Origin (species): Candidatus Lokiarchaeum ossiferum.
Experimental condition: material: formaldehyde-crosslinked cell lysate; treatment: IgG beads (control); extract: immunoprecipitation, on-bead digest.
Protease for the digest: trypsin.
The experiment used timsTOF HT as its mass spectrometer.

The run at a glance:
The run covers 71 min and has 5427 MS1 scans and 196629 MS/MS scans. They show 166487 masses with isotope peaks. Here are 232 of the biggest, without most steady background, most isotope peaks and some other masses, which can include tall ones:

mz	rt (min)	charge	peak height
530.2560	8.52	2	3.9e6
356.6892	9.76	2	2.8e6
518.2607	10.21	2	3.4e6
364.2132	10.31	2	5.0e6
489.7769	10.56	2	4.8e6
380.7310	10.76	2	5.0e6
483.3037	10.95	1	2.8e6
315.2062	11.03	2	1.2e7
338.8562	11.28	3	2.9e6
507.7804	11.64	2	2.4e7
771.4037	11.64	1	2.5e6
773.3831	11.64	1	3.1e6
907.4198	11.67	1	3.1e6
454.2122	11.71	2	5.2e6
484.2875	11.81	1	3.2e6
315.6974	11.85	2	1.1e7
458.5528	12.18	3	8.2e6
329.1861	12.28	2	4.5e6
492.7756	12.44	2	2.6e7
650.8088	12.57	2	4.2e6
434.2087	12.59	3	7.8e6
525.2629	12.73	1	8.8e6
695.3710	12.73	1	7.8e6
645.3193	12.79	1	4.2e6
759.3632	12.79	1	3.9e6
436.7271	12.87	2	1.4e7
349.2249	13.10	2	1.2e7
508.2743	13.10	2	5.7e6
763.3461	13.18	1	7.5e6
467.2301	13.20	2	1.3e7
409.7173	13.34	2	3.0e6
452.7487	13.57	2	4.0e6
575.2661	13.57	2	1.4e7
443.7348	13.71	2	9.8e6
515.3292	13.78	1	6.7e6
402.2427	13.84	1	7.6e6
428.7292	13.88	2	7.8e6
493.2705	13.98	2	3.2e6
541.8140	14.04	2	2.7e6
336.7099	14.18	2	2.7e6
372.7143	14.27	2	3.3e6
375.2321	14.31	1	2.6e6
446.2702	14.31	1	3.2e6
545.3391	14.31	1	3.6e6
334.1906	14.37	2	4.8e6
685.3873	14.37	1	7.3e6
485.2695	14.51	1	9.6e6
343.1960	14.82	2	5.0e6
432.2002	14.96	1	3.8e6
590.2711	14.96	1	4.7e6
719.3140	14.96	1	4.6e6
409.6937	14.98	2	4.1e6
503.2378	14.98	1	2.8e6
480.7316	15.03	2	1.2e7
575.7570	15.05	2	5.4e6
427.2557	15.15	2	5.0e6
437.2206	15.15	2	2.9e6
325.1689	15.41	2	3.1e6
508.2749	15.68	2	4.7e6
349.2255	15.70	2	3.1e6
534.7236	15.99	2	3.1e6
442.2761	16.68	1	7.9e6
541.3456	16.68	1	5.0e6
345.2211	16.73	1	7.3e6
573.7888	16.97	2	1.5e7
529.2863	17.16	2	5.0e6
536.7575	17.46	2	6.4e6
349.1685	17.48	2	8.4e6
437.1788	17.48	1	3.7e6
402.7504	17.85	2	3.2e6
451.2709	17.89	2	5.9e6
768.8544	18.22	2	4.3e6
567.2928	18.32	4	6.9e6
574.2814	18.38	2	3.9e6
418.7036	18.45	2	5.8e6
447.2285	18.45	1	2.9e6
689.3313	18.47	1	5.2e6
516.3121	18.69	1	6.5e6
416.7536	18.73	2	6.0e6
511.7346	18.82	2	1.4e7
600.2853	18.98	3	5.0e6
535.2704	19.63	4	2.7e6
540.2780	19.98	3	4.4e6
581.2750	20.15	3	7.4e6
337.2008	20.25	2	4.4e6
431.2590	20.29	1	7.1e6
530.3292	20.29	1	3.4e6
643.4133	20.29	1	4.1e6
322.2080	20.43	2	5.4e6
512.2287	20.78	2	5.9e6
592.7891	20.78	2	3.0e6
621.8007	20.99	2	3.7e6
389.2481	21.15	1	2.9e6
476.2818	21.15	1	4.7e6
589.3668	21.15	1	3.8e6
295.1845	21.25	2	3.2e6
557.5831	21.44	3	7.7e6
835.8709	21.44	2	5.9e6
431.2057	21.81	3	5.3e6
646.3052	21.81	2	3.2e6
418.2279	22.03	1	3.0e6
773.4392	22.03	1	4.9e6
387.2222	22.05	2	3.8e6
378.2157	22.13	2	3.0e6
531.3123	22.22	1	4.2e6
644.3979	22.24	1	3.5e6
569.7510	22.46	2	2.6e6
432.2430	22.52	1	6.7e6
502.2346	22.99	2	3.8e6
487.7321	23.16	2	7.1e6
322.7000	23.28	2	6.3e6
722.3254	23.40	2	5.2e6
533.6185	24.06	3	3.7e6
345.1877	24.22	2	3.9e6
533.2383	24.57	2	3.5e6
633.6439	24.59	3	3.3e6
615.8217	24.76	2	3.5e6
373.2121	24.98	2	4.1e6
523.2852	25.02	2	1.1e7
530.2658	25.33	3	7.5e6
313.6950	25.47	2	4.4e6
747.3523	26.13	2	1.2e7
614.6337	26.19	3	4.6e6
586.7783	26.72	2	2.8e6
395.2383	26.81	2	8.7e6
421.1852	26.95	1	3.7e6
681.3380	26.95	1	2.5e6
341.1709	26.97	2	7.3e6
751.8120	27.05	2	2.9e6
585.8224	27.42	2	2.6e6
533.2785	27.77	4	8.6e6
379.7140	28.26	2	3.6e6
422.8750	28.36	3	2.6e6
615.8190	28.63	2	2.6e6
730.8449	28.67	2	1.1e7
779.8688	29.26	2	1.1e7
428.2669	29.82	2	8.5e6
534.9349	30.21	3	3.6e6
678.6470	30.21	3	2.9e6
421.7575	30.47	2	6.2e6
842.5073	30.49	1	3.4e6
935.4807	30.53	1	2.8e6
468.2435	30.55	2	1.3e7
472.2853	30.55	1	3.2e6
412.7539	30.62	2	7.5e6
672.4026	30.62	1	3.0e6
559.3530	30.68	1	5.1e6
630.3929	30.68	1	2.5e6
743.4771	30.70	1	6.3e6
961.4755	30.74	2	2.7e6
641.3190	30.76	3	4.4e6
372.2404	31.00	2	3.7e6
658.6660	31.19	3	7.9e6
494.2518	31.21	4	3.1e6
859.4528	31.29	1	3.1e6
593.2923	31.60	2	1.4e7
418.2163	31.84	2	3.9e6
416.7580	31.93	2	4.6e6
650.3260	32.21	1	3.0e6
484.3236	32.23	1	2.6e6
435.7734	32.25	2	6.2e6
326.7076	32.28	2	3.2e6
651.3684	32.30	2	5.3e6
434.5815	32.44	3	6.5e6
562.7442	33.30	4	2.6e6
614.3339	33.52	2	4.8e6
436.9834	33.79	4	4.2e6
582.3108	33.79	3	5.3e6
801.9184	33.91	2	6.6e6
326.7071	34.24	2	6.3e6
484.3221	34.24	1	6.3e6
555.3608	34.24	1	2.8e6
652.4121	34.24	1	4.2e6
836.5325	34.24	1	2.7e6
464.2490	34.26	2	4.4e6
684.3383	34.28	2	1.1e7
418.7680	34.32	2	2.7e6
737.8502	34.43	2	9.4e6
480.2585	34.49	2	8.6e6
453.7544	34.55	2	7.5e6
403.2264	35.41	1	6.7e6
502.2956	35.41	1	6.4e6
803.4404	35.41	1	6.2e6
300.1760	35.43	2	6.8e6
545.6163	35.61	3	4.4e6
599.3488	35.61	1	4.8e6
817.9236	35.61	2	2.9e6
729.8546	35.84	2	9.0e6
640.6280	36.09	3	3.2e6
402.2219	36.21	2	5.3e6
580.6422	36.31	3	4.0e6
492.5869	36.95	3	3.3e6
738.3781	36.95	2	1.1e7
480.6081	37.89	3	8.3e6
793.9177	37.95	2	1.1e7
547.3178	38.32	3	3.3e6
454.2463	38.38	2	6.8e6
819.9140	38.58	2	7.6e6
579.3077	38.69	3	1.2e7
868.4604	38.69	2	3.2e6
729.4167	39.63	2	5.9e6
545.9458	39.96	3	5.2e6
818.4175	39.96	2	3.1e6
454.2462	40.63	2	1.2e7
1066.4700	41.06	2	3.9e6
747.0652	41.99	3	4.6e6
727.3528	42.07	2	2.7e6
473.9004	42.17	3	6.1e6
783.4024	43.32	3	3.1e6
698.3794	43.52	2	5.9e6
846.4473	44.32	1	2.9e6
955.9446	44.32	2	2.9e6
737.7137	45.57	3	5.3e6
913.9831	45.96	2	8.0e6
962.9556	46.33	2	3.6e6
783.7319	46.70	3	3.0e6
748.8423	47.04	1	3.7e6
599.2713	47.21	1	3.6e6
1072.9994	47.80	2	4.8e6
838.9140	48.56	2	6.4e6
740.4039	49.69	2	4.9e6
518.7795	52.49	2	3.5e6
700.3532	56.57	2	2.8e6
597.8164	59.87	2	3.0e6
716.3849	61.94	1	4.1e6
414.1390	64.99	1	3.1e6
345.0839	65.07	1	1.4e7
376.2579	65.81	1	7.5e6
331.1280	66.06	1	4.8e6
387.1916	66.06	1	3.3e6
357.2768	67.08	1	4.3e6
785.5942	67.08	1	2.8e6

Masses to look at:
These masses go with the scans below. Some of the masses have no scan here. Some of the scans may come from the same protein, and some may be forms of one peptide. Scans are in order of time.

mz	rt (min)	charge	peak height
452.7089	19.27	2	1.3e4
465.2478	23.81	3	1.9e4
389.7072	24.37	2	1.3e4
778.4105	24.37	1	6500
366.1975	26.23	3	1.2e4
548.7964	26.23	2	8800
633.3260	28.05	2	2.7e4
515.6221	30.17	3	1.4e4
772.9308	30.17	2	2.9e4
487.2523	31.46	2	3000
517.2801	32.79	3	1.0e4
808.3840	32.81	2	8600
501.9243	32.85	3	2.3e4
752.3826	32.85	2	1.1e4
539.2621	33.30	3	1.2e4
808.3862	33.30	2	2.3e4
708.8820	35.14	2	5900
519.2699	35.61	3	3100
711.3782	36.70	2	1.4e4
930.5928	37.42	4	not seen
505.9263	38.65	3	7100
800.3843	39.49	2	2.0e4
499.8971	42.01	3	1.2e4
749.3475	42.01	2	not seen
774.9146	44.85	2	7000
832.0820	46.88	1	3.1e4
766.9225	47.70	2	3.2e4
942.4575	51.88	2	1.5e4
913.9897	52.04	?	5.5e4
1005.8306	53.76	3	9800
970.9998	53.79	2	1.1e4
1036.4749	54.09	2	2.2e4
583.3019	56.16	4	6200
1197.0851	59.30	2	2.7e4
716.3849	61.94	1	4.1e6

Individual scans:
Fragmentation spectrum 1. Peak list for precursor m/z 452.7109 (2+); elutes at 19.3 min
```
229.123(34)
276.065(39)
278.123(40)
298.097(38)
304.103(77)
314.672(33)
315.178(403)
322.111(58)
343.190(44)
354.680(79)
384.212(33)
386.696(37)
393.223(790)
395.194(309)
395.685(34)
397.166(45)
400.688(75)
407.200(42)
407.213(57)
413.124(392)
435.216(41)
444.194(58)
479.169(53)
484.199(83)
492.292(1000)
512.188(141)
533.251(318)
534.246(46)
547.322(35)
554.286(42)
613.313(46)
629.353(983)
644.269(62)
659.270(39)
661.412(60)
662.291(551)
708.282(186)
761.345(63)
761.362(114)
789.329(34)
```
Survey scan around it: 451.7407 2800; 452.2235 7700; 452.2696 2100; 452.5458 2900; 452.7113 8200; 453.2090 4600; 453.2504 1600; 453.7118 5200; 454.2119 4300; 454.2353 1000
Rank 1: DC[Carbamidomethyl]HVFAR
Certainty: 99%
Ions assigned: [(492.292, "y4"), (629.353, "y5"), (393.223, "y3"), (315.178, "y5(2+)"), (413.124, "b3"), (395.194, "y6(2+)"), (512.188, "b4"), (484.199, "a4"), (444.194, "precursor-NH3(2+)"), (397.166, "internal-C[Carbamidomethyl]HV"), (276.065, "b2"), (298.097, "internal-C[Carbamidomethyl]H")]

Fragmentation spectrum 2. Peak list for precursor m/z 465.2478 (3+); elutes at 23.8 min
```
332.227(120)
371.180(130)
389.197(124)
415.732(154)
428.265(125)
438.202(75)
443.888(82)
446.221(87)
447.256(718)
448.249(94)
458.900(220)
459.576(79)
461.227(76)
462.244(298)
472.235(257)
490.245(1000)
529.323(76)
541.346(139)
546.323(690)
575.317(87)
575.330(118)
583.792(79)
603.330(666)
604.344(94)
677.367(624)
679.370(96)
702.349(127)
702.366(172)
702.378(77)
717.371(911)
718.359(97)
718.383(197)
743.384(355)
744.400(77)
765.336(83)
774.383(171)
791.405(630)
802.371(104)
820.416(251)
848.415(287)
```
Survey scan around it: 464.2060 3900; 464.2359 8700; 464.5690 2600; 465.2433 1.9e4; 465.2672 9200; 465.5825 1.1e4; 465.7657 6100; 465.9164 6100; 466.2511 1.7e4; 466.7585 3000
Rank 1: RMTTINMVDGKK
Certainty: 99%
Ions assigned: [(490.245, "b4"), (717.371, "b6"), (447.256, "y4"), (546.323, "y5"), (603.330, "b5"), (791.405, "y7"), (677.367, "y6"), (848.415, "b7"), (472.235, "b4-H2O"), (820.416, "a7"), (774.383, "y7-NH3"), (371.180, "b3-H2O"), (389.197, "b3"), (332.227, "y3"), (575.330, "a5"), (459.576, "precursor-NH3(3+)")]

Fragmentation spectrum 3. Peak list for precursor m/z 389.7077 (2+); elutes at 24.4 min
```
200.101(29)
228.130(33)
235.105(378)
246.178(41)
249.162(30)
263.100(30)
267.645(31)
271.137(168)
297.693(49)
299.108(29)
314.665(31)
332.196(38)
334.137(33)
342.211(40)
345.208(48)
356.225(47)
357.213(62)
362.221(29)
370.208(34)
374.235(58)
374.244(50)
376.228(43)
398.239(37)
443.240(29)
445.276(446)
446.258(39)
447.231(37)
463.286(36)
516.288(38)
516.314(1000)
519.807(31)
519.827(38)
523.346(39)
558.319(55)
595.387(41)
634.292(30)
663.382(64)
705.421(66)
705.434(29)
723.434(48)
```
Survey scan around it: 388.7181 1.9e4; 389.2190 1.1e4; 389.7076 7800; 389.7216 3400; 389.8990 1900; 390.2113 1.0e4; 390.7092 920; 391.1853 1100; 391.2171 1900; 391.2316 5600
Rank 1: DFAAQVK
Certainty: 98%
Ions assigned: [(516.314, "y5"), (445.276, "y4"), (235.105, "a2"), (271.137, "internal-AAQ"), (663.382, "y6"), (357.213, "y3-NH3"), (374.244, "y3"), (246.178, "y2"), (332.196, "y6(2+)"), (370.208, "internal-AAQV"), (334.137, "b3"), (263.100, "b2"), (200.101, "internal-AQ")]

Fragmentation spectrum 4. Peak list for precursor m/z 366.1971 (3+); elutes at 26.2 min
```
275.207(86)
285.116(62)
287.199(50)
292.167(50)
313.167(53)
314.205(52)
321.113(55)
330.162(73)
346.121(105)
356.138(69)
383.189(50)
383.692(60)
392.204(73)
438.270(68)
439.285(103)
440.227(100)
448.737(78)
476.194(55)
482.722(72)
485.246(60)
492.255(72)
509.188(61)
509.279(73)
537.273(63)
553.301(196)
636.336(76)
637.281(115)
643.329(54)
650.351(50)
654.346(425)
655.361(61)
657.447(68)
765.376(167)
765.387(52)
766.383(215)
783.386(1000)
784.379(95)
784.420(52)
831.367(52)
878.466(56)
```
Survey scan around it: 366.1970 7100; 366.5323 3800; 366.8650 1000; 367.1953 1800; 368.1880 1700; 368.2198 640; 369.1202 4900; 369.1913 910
Rank 1: LSLETDYKK
Certainty: 99%
Ions assigned: [(783.386, "y6"), (654.346, "y5"), (553.301, "y4"), (765.376, "y6-H2O"), (346.121, "internal-ETD"), (440.227, "y7-NH3(2+)"), (275.207, "y2"), (448.737, "y7(2+)"), (636.336, "y5-H2O"), (392.204, "y6(2+)"), (492.255, "y8(2+)"), (438.270, "y3"), (509.188, "internal-ETDY"), (383.692, "y6-NH3(2+)"), (878.466, "y7-H2O"), (314.205, "b3"), (292.167, "internal-YK"), (383.189, "y6-H2O(2+)")]

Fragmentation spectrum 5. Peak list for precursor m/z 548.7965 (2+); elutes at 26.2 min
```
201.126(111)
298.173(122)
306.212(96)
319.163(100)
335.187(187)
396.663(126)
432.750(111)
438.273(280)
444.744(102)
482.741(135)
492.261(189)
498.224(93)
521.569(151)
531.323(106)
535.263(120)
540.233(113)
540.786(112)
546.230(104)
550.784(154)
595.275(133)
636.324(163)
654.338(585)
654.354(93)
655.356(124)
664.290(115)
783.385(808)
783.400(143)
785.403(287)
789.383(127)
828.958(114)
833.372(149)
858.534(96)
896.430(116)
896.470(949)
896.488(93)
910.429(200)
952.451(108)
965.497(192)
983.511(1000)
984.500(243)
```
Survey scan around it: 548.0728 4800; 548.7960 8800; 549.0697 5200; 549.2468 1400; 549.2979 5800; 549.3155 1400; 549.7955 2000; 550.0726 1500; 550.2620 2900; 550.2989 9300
The same neutral mass as scan 4, at another charge and at about the same time. Recurring here: that scan's y3, y5, y6 and y8(2+).
Rank 1: LSLETDYKK
Certainty: 98%
Ions assigned: [(983.511, "y8"), (896.470, "y7"), (783.385, "y6"), (654.338, "y5"), (438.273, "y3"), (965.497, "y8-H2O"), (492.261, "y8(2+)"), (636.324, "y5-H2O"), (201.126, "b2"), (319.163, "y5-NH3(2+)")]

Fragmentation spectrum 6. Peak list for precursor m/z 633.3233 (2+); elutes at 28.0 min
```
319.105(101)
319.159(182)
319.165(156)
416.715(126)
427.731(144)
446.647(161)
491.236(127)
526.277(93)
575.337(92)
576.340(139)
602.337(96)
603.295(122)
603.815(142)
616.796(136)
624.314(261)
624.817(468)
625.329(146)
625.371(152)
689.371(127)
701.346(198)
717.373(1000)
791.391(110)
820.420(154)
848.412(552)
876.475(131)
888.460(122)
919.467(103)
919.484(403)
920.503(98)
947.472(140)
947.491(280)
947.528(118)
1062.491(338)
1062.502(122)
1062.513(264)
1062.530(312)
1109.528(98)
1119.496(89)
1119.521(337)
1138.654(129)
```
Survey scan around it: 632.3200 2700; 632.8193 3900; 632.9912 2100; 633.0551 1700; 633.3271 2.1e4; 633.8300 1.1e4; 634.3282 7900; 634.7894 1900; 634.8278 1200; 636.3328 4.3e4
Against scan 2, this peptide measures about 128.09 Da lighter. Shared peaks include that scan's b6 and b7. Moved by the same mass: scan 2's y4 to 319.159 (y3 here).
Rank 1: RMTTINMVDGK
Certainty: 99%
Ions assigned: [(717.373, "b6"), (848.412, "b7"), (624.817, "precursor-NH3(2+)"), (919.484, "a8"), (1119.521, "b10"), (624.314, "precursor-H2O(2+)"), (319.159, "y3"), (947.472, "b8"), (689.371, "a6"), (1062.502, "b9"), (1109.528, "y10")]

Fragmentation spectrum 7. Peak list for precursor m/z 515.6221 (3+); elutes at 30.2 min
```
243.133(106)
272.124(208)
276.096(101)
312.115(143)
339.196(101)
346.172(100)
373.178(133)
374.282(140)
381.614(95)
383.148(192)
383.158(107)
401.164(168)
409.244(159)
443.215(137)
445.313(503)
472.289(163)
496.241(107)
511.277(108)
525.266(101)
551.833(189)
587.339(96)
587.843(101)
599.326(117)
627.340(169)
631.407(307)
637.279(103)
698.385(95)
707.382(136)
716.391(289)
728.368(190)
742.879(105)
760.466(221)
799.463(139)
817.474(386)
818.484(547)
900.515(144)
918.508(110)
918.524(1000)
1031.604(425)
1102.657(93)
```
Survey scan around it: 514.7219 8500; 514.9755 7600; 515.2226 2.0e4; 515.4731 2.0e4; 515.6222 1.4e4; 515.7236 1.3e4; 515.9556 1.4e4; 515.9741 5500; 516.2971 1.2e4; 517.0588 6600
Rank 1: IEEAALTGESVAVKK
Certainty: 99%
Ions assigned: [(918.524, "y9"), (445.313, "y4"), (1031.604, "y10"), (817.474, "y8"), (631.407, "y6"), (716.391, "y14(2+)"), (760.466, "y7"), (272.124, "internal-EAA"), (551.833, "y11(2+)"), (627.340, "b6"), (401.164, "internal-EEAA"), (409.244, "y8(2+)"), (900.515, "y9-H2O"), (374.282, "y3"), (799.463, "y8-H2O"), (443.215, "b4"), (707.382, "y14-H2O(2+)"), (496.241, "b5-H2O"), (243.133, "b2"), (587.843, "y12(2+) isotope"), (587.339, "y12(2+)"), (1102.657, "y11")]

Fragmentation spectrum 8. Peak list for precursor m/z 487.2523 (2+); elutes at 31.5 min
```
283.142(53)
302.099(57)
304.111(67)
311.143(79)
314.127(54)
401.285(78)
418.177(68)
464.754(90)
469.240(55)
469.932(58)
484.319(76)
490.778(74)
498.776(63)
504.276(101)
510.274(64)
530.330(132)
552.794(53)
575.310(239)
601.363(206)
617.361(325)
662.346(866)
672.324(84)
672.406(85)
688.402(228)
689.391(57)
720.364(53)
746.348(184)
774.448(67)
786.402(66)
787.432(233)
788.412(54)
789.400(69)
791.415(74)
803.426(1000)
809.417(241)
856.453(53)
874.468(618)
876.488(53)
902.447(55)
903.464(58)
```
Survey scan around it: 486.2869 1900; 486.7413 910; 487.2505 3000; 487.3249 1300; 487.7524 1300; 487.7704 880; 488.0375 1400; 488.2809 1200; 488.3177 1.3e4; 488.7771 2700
Rank 1: ADDAIEALR
Certainty: 90%
Ions assigned: [(787.432, "y7"), (601.363, "y5"), (672.406, "y6"), (302.099, "b3")]

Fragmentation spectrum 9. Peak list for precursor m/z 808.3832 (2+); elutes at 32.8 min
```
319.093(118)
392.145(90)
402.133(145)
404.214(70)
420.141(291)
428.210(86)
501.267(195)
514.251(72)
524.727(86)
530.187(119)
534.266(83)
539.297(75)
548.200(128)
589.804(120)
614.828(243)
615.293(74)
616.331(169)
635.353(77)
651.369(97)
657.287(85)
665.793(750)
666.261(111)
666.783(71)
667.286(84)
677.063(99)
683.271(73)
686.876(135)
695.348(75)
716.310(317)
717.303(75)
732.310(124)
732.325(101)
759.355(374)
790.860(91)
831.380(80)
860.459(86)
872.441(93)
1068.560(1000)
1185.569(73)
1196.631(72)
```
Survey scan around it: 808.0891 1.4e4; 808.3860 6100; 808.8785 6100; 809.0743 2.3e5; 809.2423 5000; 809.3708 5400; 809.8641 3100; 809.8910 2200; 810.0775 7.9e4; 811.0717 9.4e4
Rank 1: [Acetyl]-M[Oxidation]ETQPVIEEPQEK
Certainty: 99%
Ions assigned: [(1068.560, "y9"), (759.355, "y6"), (420.141, "b3"), (501.267, "y4"), (402.133, "b3-H2O"), (548.200, "b4"), (589.804, "y10-H2O(2+)"), (530.187, "b4-H2O"), (319.093, "b2"), (872.441, "y7"), (392.145, "a3"), (428.210, "y7-NH3(2+)"), (1196.631, "y10"), (404.214, "y3")]

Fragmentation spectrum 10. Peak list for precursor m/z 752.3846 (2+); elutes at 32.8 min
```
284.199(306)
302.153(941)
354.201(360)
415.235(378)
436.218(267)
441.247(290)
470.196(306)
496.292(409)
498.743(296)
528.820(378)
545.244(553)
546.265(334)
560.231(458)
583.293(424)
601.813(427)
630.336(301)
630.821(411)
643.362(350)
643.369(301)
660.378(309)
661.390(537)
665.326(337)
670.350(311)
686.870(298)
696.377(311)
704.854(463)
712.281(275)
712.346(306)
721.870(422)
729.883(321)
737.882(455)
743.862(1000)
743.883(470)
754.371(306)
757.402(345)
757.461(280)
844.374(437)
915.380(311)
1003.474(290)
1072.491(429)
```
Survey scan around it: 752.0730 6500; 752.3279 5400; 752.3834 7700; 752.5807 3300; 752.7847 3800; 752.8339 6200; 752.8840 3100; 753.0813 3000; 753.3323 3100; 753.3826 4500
Rank 1: MLGIANEDESIRR
Certainty: 90%
Ions assigned: [(743.862, "precursor-NH3(2+)"), (302.153, "b3"), (844.374, "b8"), (1072.491, "y9-NH3"), (601.813, "y10(2+)"), (583.293, "b6-NH3"), (415.235, "b4"), (643.362, "y5-NH3"), (757.402, "y6-H2O"), (665.326, "b12(2+)"), (660.378, "y5"), (284.199, "internal-LGI"), (686.870, "y12(2+)")]

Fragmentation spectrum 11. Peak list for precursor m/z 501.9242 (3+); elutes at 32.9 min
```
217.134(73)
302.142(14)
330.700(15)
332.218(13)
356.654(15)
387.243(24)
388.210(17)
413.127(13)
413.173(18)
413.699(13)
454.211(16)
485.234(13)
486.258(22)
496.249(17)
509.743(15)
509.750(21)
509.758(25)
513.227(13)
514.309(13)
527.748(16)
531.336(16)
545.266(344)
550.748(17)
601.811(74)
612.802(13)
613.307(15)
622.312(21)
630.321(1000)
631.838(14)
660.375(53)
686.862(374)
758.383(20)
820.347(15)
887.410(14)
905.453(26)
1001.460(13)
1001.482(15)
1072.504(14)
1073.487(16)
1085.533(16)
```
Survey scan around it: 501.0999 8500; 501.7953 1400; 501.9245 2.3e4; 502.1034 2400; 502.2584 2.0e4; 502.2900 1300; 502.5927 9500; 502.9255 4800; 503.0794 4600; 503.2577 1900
Same neutral mass as scan 10, in a different charge state and at about the same time. The peaks in common include scan 10's y5, y10(2+) and y12(2+).
Rank 1: MLGIANEDESIRR
Certainty: 99%
Ions assigned: [(630.321, "y11(2+)"), (686.862, "y12(2+)"), (545.266, "y9(2+)"), (601.811, "y10(2+)"), (660.375, "y5"), (509.750, "y8(2+)"), (758.383, "y6-NH3"), (388.210, "y6(2+)"), (496.249, "precursor-NH3(3+)"), (531.336, "y4"), (1072.504, "y9-NH3"), (1001.460, "y8-NH3"), (514.309, "y4-NH3")]

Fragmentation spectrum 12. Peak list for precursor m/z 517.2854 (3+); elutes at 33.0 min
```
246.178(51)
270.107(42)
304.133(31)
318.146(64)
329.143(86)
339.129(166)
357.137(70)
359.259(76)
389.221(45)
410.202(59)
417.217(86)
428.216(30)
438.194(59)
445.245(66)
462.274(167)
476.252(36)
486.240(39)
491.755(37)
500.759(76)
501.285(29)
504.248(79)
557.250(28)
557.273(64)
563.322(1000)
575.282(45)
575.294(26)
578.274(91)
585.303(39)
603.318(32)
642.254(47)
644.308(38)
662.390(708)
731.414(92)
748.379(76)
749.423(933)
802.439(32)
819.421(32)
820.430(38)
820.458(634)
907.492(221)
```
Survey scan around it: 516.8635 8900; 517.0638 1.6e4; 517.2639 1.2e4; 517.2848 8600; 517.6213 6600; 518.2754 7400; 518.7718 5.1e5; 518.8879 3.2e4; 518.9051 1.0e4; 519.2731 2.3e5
Rank 1: KLSTSITAGLSSADAK
Certainty: 60%
Other candidates: something else, probability 40%
Ions assigned: [(578.274, "y6"), (748.379, "y8"), (819.421, "y9")]

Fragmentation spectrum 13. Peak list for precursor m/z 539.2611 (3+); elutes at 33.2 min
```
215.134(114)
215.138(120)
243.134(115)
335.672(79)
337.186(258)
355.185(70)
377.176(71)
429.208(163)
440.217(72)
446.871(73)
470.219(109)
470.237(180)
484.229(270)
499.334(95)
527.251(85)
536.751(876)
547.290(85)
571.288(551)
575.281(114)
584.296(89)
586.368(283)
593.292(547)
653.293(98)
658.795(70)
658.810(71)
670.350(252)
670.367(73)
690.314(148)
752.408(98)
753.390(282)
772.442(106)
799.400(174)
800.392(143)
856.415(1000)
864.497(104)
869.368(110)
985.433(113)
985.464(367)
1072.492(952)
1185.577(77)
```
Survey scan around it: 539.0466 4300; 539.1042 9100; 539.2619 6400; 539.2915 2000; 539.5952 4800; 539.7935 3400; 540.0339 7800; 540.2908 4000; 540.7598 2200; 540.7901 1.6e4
Rank 1: ELGMISEGEVTHEGK
Certainty: 99%
Ions assigned: [(856.415, "y8"), (1072.492, "y10"), (536.751, "y10(2+)"), (571.288, "y5"), (593.292, "y11(2+)"), (985.464, "y9"), (484.229, "y9-H2O(2+)"), (670.350, "y6"), (470.237, "y4"), (799.400, "y7"), (215.138, "a2"), (243.134, "b2"), (584.296, "y11-H2O(2+)"), (1185.577, "y11"), (658.810, "y12(2+)")]

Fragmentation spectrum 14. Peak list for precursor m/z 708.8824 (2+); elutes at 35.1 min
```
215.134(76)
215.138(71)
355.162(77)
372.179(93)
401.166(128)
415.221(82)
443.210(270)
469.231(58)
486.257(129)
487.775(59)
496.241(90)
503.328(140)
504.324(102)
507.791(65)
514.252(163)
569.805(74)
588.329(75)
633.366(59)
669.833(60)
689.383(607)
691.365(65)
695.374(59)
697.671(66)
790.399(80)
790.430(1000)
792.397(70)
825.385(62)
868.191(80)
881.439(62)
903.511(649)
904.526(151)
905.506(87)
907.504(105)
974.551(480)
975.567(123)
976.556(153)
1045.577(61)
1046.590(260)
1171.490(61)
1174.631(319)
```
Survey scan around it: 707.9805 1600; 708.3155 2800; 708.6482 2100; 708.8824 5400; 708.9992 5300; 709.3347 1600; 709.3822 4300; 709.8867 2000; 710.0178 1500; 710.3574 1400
Compared with scan 7, this peptide measures about 128.09 Da lighter. Recurring here: scan 7's b4. Moved by the same mass, divided by the ion's charge: scan 7's y8 to 689.383 (y7 here), y9 to 790.430 (y8 here), y10 to 903.511 (y9 here), y11 to 974.551 (y10 here), y11(2+) to 487.775 (y10(2+) here).
Rank 1: IEEAALTGESVAVK
Certainty: 99%
Ions assigned: [(790.430, "y8"), (903.511, "y9"), (689.383, "y7"), (974.551, "y10"), (1174.631, "y12"), (443.210, "b4"), (514.252, "b5"), (503.328, "y5"), (486.257, "a5"), (401.166, "internal-EEAA"), (372.179, "b3"), (496.241, "b5-H2O"), (415.221, "a4"), (215.138, "a2"), (1045.577, "y11"), (487.775, "y10(2+)")]

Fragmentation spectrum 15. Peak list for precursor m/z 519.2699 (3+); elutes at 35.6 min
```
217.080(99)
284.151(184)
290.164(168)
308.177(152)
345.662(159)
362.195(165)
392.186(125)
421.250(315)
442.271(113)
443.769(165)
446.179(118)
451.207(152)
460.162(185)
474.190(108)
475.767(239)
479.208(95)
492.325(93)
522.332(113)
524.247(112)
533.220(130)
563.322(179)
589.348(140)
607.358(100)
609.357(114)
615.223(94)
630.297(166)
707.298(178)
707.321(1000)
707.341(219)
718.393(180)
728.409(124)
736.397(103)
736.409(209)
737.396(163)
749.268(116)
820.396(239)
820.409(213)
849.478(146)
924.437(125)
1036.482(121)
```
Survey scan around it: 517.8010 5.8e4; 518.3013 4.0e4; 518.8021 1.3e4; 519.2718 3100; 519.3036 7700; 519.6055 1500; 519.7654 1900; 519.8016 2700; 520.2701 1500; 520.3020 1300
Rank 1: HGLIVSEITQDESK
Certainty: 99%
Ions assigned: [(707.321, "y6"), (421.250, "b4"), (475.767, "b9(2+)"), (820.409, "y7"), (718.393, "b7-H2O"), (290.164, "b3-H2O"), (308.177, "b3"), (849.478, "b8"), (589.348, "b6-H2O"), (1036.482, "y9"), (736.397, "b7"), (607.358, "b6"), (217.080, "internal-SE")]

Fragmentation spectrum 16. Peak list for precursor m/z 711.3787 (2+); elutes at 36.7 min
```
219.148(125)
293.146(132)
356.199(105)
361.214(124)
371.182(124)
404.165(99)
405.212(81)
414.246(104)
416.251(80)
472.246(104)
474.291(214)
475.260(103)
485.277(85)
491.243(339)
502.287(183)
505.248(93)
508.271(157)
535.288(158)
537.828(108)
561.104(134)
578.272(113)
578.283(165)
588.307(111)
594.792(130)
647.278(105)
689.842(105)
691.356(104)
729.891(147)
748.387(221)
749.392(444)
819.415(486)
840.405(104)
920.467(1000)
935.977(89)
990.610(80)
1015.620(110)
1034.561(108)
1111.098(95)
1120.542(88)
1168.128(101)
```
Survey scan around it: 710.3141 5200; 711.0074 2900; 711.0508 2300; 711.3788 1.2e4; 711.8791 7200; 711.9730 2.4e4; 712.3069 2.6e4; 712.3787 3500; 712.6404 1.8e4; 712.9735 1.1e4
Rank 1: LSTSITAGLSSADAK
Certainty: 90%
Ions assigned: [(920.467, "y10"), (819.415, "y9"), (491.243, "y5"), (748.387, "y8"), (474.291, "a5"), (502.287, "b5"), (578.283, "y6"), (508.271, "y11-H2O(2+)"), (691.356, "y7")]

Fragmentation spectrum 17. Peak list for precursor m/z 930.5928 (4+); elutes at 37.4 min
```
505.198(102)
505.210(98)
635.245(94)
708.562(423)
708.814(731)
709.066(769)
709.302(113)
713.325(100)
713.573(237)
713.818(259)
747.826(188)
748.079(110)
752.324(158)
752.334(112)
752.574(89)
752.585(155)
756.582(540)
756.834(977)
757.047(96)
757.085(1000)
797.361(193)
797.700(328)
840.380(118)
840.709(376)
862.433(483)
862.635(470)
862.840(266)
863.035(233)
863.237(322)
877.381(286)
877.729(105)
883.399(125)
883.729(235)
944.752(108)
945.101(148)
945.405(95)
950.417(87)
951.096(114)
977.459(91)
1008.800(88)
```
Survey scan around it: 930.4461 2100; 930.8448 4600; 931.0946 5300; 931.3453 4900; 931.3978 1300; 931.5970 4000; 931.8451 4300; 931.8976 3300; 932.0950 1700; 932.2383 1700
Rank 1: no reliable match

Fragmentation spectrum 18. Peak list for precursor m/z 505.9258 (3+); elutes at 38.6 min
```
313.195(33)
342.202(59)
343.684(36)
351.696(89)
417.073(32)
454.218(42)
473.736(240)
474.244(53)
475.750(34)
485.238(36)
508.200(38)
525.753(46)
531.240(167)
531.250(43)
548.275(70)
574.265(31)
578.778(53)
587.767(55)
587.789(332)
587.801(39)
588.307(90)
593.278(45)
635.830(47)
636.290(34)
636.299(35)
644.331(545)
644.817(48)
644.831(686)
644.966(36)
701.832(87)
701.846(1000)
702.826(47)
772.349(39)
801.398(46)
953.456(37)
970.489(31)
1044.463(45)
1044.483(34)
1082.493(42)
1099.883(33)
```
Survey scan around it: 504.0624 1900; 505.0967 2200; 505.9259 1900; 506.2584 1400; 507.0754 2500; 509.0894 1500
Rank 1: IDLIDEDIREER
Certainty: 99%
Ions assigned: [(701.846, "y11(2+)"), (644.831, "y10(2+) isotope"), (644.331, "y10(2+)"), (587.789, "y9(2+)"), (473.736, "y7(2+)"), (351.696, "y5(2+)"), (342.202, "b3"), (578.778, "y9-H2O(2+)"), (635.830, "y10-NH3(2+)"), (1044.463, "y8-NH3"), (531.250, "y8(2+)")]

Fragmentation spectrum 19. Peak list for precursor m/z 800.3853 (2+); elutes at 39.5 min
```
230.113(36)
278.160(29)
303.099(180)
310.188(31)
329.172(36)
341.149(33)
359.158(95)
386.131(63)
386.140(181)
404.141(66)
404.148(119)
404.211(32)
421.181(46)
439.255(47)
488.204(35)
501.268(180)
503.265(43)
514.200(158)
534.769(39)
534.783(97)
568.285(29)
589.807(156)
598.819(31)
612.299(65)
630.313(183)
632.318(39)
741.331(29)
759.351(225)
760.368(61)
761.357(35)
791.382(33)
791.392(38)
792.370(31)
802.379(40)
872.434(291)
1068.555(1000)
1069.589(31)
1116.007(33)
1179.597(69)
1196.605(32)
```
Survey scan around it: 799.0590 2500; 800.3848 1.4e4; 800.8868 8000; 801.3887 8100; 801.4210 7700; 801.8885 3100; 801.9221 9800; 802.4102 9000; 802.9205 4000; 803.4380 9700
Relative to scan 9, the neutral mass is about 16.00 Da lighter. The peaks in common include scan 9's y3, y4, y6, y7, y9 and y10. Moved by the same mass: that scan's b2 to 303.099, b3 to 404.148.
Rank 1: [Acetyl]-METQPVIEEPQEK
Certainty: 99%
Ions assigned: [(1068.555, "y9"), (872.434, "y7"), (759.351, "y6"), (630.313, "y5"), (386.140, "b3-H2O"), (303.099, "b2"), (501.268, "y4"), (514.200, "b4-H2O"), (589.807, "y10-H2O(2+)"), (404.148, "b3"), (534.783, "y9(2+)"), (359.158, "internal-ETQ"), (1179.597, "y10-NH3"), (612.299, "y5-H2O"), (439.255, "internal-PVIE"), (230.113, "internal-TQ"), (791.382, "precursor-H2O(2+)"), (1196.605, "y10"), (404.211, "y3"), (598.819, "y10(2+)"), (741.331, "y6-H2O")]

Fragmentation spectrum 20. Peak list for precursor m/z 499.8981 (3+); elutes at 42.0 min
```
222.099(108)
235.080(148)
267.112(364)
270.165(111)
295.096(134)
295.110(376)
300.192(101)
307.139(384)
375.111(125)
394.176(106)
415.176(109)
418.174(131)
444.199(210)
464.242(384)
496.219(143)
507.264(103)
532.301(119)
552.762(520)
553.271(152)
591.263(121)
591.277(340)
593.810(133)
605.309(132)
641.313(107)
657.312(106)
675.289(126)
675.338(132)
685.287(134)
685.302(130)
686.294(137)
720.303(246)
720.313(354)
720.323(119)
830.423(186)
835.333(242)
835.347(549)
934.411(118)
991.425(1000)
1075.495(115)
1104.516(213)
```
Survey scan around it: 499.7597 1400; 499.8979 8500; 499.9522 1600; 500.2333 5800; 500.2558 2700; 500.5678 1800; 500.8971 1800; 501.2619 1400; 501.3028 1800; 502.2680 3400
Rank 1: MYVIGVDEFHC[Carbamidomethyl]K
Certainty: 99%
Ions assigned: [(991.425, "y8"), (835.347, "y6"), (552.762, "y9(2+)"), (307.139, "y2"), (295.110, "b2"), (267.112, "a2"), (720.313, "y5"), (591.277, "y4"), (1104.516, "y9"), (444.199, "y3"), (496.219, "y8(2+)"), (418.174, "y6(2+)"), (934.411, "y7"), (394.176, "b3"), (507.264, "b4")]

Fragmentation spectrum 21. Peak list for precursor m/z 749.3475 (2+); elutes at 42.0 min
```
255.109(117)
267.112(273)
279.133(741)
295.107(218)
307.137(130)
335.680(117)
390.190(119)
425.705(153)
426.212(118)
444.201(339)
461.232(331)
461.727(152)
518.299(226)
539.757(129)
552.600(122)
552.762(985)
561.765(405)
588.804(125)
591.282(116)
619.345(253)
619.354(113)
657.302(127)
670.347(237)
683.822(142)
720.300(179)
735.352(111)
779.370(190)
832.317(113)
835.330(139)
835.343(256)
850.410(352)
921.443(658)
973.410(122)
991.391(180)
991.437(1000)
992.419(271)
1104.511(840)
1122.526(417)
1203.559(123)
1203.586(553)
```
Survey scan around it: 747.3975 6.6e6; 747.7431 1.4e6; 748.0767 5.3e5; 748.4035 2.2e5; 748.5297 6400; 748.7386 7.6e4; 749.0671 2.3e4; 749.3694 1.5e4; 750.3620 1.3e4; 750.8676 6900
Same neutral mass as scan 20, in a different charge state and at about the same time. Shared peaks include scan 20's b2, y3, y4, y5, y6, y8, y9 and y9(2+).
Rank 1: MYVIGVDEFHC[Carbamidomethyl]K
Certainty: 99%
Ions assigned: [(991.437, "y8"), (552.762, "y9(2+)"), (1104.511, "y9"), (1203.586, "y10"), (444.201, "y3"), (267.112, "a2"), (835.343, "y6"), (295.107, "b2"), (720.300, "y5"), (683.822, "y11(2+)"), (973.410, "y8-H2O"), (591.282, "y4")]

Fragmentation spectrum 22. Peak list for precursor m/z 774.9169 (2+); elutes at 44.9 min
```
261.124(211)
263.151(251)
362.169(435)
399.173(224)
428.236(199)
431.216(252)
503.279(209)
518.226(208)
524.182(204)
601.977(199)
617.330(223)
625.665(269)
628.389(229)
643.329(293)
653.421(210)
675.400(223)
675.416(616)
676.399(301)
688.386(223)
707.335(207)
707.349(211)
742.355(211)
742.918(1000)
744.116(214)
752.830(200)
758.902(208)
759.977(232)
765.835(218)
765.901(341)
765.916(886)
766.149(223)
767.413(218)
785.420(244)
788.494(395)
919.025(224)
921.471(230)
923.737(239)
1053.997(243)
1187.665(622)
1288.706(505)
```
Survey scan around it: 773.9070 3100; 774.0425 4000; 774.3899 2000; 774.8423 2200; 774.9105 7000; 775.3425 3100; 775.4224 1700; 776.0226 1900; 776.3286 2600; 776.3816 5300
Rank 1: M[Oxidation]ITGDNLITATAIAK
Certainty: 90%
Ions assigned: [(742.918, "precursor-CH4SO(2+)"), (765.916, "precursor-H2O(2+)"), (1187.665, "y12"), (1288.706, "y13"), (362.169, "b3"), (788.494, "y8"), (675.400, "y7"), (261.124, "b2")]

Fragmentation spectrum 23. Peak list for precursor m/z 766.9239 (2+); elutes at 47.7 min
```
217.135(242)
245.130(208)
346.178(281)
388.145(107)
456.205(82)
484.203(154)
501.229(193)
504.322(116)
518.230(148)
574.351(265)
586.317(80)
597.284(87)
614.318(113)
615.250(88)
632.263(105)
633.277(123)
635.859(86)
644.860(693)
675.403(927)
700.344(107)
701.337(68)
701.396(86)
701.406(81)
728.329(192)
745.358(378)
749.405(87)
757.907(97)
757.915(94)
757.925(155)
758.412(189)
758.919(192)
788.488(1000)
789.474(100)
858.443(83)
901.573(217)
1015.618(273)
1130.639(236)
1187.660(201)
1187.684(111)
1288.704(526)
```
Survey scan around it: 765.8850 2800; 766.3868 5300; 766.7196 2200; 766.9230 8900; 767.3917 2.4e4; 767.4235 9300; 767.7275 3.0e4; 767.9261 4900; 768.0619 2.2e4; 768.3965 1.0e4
Against scan 22, the neutral mass is about 15.99 Da lighter. The peaks in common include scan 22's y7, y8, y12 and y13. Moved by the same mass: scan 22's b2 to 245.130, b3 to 346.178.
Rank 1: MITGDNLITATAIAK
Certainty: 99%
Ions assigned: [(788.488, "y8"), (675.403, "y7"), (644.860, "y13(2+)"), (1288.704, "y13"), (745.358, "b7"), (346.178, "b3"), (1015.618, "y10"), (574.351, "y6"), (217.135, "a2"), (1130.639, "y11"), (901.573, "y9"), (245.130, "b2"), (1187.660, "y12"), (728.329, "b7-NH3"), (758.919, "precursor-NH3(2+) isotope"), (758.412, "precursor-NH3(2+)"), (518.230, "b5"), (388.145, "internal-TGDN"), (632.263, "b6"), (757.915, "precursor-H2O(2+)"), (615.250, "b6-NH3"), (635.859, "y13-H2O(2+)"), (701.396, "y14(2+)"), (858.443, "b8")]

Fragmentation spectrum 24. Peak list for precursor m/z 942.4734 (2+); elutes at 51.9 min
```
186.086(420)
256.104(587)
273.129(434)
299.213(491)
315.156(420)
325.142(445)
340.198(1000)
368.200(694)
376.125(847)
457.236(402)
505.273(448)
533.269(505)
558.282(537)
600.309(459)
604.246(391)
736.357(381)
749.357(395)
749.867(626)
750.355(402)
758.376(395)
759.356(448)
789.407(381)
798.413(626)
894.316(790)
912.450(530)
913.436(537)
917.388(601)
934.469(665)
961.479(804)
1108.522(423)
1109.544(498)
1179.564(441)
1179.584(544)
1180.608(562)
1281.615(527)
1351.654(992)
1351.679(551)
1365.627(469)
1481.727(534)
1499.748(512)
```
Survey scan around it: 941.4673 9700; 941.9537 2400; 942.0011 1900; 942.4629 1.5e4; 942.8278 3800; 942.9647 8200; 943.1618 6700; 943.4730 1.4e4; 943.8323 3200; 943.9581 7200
Rank 1: ANSLFATAFYQHLADSK
Certainty: 75%
Other candidates: something else, probability 25%
Ions assigned: [(1351.654, "b12"), (961.479, "y8"), (368.200, "b4-H2O"), (749.867, "y13(2+)"), (798.413, "y7"), (1179.584, "y10"), (1481.727, "y13-NH3"), (533.269, "b5"), (505.273, "a5"), (759.356, "b8-NH3"), (1108.522, "y9"), (186.086, "b2"), (758.376, "b8-H2O")]

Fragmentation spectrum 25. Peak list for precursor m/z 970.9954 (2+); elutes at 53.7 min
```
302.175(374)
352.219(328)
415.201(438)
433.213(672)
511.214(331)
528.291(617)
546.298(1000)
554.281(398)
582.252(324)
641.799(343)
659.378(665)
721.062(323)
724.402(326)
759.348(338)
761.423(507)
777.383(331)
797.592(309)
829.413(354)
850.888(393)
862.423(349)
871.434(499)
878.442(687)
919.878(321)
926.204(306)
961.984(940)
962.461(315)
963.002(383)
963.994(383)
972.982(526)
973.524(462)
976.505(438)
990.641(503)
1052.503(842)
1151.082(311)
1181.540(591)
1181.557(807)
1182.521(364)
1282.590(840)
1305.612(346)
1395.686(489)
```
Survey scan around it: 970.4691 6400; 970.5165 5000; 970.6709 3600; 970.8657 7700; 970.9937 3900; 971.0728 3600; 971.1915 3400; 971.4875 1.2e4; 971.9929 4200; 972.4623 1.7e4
Rank 1: SLTMILTESSIDSTDLSK
Certainty: 90%
Ions assigned: [(546.298, "b5"), (961.984, "precursor-H2O(2+)"), (1052.503, "y10"), (1282.590, "y12"), (1181.557, "y11"), (878.442, "y8"), (433.213, "b4"), (659.378, "b6"), (528.291, "b5-H2O"), (1395.686, "y13"), (415.201, "b4-H2O"), (976.505, "b9"), (302.175, "b3"), (862.423, "y16-NH3(2+)"), (641.799, "y12(2+)"), (962.461, "precursor-NH3(2+)")]

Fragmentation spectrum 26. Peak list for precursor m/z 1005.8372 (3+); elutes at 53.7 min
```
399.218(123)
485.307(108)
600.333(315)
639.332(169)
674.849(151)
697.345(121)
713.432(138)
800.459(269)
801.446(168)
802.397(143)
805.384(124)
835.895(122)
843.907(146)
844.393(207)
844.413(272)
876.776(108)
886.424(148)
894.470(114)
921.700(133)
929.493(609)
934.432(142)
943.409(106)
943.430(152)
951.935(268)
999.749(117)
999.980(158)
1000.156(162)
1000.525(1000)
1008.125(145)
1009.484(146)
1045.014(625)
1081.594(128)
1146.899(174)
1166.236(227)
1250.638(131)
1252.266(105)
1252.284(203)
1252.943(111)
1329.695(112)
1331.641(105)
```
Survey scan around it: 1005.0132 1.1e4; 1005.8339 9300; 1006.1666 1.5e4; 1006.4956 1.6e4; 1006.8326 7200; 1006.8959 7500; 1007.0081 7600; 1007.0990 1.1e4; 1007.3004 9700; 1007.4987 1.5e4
Rank 1: EIINTNSNTNQTENIDTIAESIDQPIK
Certainty: 90%
Ions assigned: [(1000.525, "y9"), (929.493, "y8"), (600.333, "y5"), (800.459, "y7"), (1000.156, "precursor-NH3(3+)"), (886.424, "b8"), (713.432, "y6"), (1329.695, "y12"), (485.307, "y4")]

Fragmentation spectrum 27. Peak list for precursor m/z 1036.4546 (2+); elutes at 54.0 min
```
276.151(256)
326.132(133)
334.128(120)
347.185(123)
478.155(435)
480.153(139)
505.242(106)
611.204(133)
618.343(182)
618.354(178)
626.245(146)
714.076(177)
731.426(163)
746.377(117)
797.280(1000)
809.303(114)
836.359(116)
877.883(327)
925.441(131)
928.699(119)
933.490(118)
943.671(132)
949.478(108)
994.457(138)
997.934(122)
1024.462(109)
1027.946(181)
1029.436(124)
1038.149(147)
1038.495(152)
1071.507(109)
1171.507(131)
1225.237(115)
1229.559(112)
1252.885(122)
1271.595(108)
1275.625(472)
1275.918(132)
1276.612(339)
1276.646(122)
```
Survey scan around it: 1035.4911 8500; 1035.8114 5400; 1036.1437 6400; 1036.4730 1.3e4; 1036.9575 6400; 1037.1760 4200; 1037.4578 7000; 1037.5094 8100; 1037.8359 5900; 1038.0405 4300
Rank 1: WMC[Carbamidomethyl]FGDPTEGC[Carbamidomethyl]LISAAEK
Certainty: 90%
Ions assigned: [(797.280, "b6"), (1275.625, "y12"), (478.155, "b3"), (877.883, "y16(2+)"), (276.151, "y2"), (618.343, "y6"), (1027.946, "precursor-NH3(2+)"), (731.426, "y7"), (480.153, "internal-C[Carbamidomethyl]FGD"), (347.185, "y3")]

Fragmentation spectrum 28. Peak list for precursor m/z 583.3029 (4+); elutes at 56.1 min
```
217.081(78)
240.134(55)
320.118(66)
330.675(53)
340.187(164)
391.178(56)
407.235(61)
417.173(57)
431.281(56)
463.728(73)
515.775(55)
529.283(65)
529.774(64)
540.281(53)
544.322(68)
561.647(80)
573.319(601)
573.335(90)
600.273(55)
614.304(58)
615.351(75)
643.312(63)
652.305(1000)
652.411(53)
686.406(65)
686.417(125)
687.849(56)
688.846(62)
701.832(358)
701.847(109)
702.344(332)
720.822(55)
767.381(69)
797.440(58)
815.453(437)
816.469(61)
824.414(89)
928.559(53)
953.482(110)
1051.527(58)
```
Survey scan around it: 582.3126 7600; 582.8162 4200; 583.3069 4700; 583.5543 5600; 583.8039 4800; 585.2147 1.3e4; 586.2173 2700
Rank 1: HDHRLPIGMMDVIEIPEISK
Certainty: 90%
Ions assigned: [(652.305, "b11(2+)"), (573.319, "y5"), (815.453, "y7"), (701.832, "b12(2+)"), (340.187, "internal-EIP"), (686.406, "y6"), (643.312, "b11-H2O(2+)"), (797.440, "y7-H2O")]

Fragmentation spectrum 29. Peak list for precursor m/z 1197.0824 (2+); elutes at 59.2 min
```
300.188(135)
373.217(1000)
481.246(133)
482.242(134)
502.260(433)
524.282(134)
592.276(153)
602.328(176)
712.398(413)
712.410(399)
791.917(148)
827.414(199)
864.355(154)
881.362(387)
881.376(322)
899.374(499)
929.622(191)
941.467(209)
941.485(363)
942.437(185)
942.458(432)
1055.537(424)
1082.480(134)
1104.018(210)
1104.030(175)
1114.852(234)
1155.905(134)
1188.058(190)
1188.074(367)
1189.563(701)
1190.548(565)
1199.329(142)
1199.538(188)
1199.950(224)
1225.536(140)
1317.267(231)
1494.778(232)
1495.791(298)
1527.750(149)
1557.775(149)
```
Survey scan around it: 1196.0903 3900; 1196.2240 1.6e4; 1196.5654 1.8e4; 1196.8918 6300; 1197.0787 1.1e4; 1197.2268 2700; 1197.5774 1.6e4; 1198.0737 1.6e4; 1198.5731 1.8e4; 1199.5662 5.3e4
Rank 1: SVFFEDSSPQTLIDDPLEPTR
Certainty: 99%
Ions assigned: [(373.217, "y3"), (899.374, "b8"), (502.260, "y4"), (942.458, "y8"), (1055.537, "y9"), (712.398, "y6"), (881.362, "b8-H2O"), (1188.074, "precursor-H2O(2+)"), (1495.791, "y13 isotope"), (1494.778, "y13"), (827.414, "y7"), (1104.030, "y19(2+)"), (592.276, "b5-H2O"), (1225.536, "b11"), (481.246, "b4")]

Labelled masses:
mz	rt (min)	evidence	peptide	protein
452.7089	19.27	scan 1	DC[Carbamidomethyl]HVFAR	Potassium-transporting ATPase ATP-binding subunit (A0ABY6HPD0)
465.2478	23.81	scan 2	RMTTINMVDGKK	Potassium-transporting ATPase ATP-binding subunit (A0ABY6HPD0)
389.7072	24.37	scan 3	DFAAQVK	Uncharacterized protein (A0ABY6HRV2)
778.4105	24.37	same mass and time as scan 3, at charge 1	DFAAQVK	Uncharacterized protein (A0ABY6HRV2)
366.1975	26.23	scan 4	LSLETDYKK	pyruvate synthase (A0ABY6HSU5)
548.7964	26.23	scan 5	LSLETDYKK	pyruvate synthase (A0ABY6HSU5)
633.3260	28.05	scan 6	RMTTINMVDGK	Potassium-transporting ATPase ATP-binding subunit (A0ABY6HPD0)
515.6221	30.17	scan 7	IEEAALTGESVAVKK	Potassium-transporting ATPase ATP-binding subunit (A0ABY6HPD0)
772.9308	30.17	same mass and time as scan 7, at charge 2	IEEAALTGESVAVKK	Potassium-transporting ATPase ATP-binding subunit (A0ABY6HPD0)
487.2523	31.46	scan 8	ADDAIEALR	Potassium-transporting ATPase ATP-binding subunit (A0ABY6HPD0)
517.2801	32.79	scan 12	KLSTSITAGLSSADAK (uncertain)	Potassium-transporting ATPase ATP-binding subunit (A0ABY6HPD0), if the peptide is right
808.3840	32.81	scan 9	[Acetyl]-M[Oxidation]ETQPVIEEPQEK	Potassium-transporting ATPase ATP-binding subunit (A0ABY6HPD0)
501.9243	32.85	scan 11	MLGIANEDESIRR	GTP-binding protein (A0ABY6HLM2)
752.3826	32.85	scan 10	MLGIANEDESIRR	GTP-binding protein (A0ABY6HLM2)
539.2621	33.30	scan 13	ELGMISEGEVTHEGK	Potassium-transporting ATPase ATP-binding subunit (A0ABY6HPD0)
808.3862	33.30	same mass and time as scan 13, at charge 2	ELGMISEGEVTHEGK	Potassium-transporting ATPase ATP-binding subunit (A0ABY6HPD0)
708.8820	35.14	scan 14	IEEAALTGESVAVK	Potassium-transporting ATPase ATP-binding subunit (A0ABY6HPD0)
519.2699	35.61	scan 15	HGLIVSEITQDESK	rps4e
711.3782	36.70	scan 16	LSTSITAGLSSADAK	Potassium-transporting ATPase ATP-binding subunit (A0ABY6HPD0)
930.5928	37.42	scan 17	not assigned	-
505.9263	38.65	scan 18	IDLIDEDIREER	GTP-binding protein (A0ABY6HLM2)
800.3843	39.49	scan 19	[Acetyl]-METQPVIEEPQEK	Potassium-transporting ATPase ATP-binding subunit (A0ABY6HPD0)
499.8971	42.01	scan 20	MYVIGVDEFHC[Carbamidomethyl]K	pyruvate synthase (A0ABY6HSU5)
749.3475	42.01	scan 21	MYVIGVDEFHC[Carbamidomethyl]K	pyruvate synthase (A0ABY6HSU5)
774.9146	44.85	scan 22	M[Oxidation]ITGDNLITATAIAK	Potassium-transporting ATPase ATP-binding subunit (A0ABY6HPD0)
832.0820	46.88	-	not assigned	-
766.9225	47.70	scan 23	MITGDNLITATAIAK	Potassium-transporting ATPase ATP-binding subunit (A0ABY6HPD0)
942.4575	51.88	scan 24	ANSLFATAFYQHLADSK (uncertain)	-
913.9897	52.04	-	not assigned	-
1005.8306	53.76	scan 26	EIINTNSNTNQTENIDTIAESIDQPIK	Uncharacterized protein (A0ABY6HRV2)
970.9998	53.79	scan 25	SLTMILTESSIDSTDLSK	Uncharacterized protein (A0ABY6HRV2)
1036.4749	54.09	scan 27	WMC[Carbamidomethyl]FGDPTEGC[Carbamidomethyl]LISAAEK	Potassium-transporting ATPase ATP-binding subunit (A0ABY6HPD0)
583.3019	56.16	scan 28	HDHRLPIGMMDVIEIPEISK	rps4e
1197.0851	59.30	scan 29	SVFFEDSSPQTLIDDPLEPTR	GTP-binding protein (A0ABY6HLM2)
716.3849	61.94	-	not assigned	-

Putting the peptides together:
- Scans 1, 2, 6, 7, 8, 9, 13, 14, 16, 19, 22, 23 and 27: 11 peptides of Potassium-transporting ATPase ATP-binding subunit (NEF87_001576, A0ABY6HPD0). These scans cover residues 1-13, 26-40, 123-131, 182-196, 431-448, 474-485, 588-617 and 629-635 of its 961 residues. Scan 12 may belong here too.
- Scans 3, 25 and 26: 3 peptides of Uncharacterized protein (NEF87_002526, A0ABY6HRV2). These scans cover residues 68-101 and 167-184 of its 224 residues.
- Scans 4, 5, 20 and 21: 2 peptides of pyruvate synthase (NEF87_002875, A0ABY6HSU5). These scans cover residues 203-211 and 285-296 of its 326 residues.
- Scans 10, 11, 18 and 29: 3 peptides of GTP-binding protein (NEF87_000693, A0ABY6HLM2). These scans cover residues 36-48, 64-84 and 169-180 of its 245 residues.
- Scans 15 and 28: 2 peptides of Small ribosomal subunit protein eS4 (rps4e, A0ABY6HV52). These scans cover residues 82-101 and 111-124 of its 248 residues.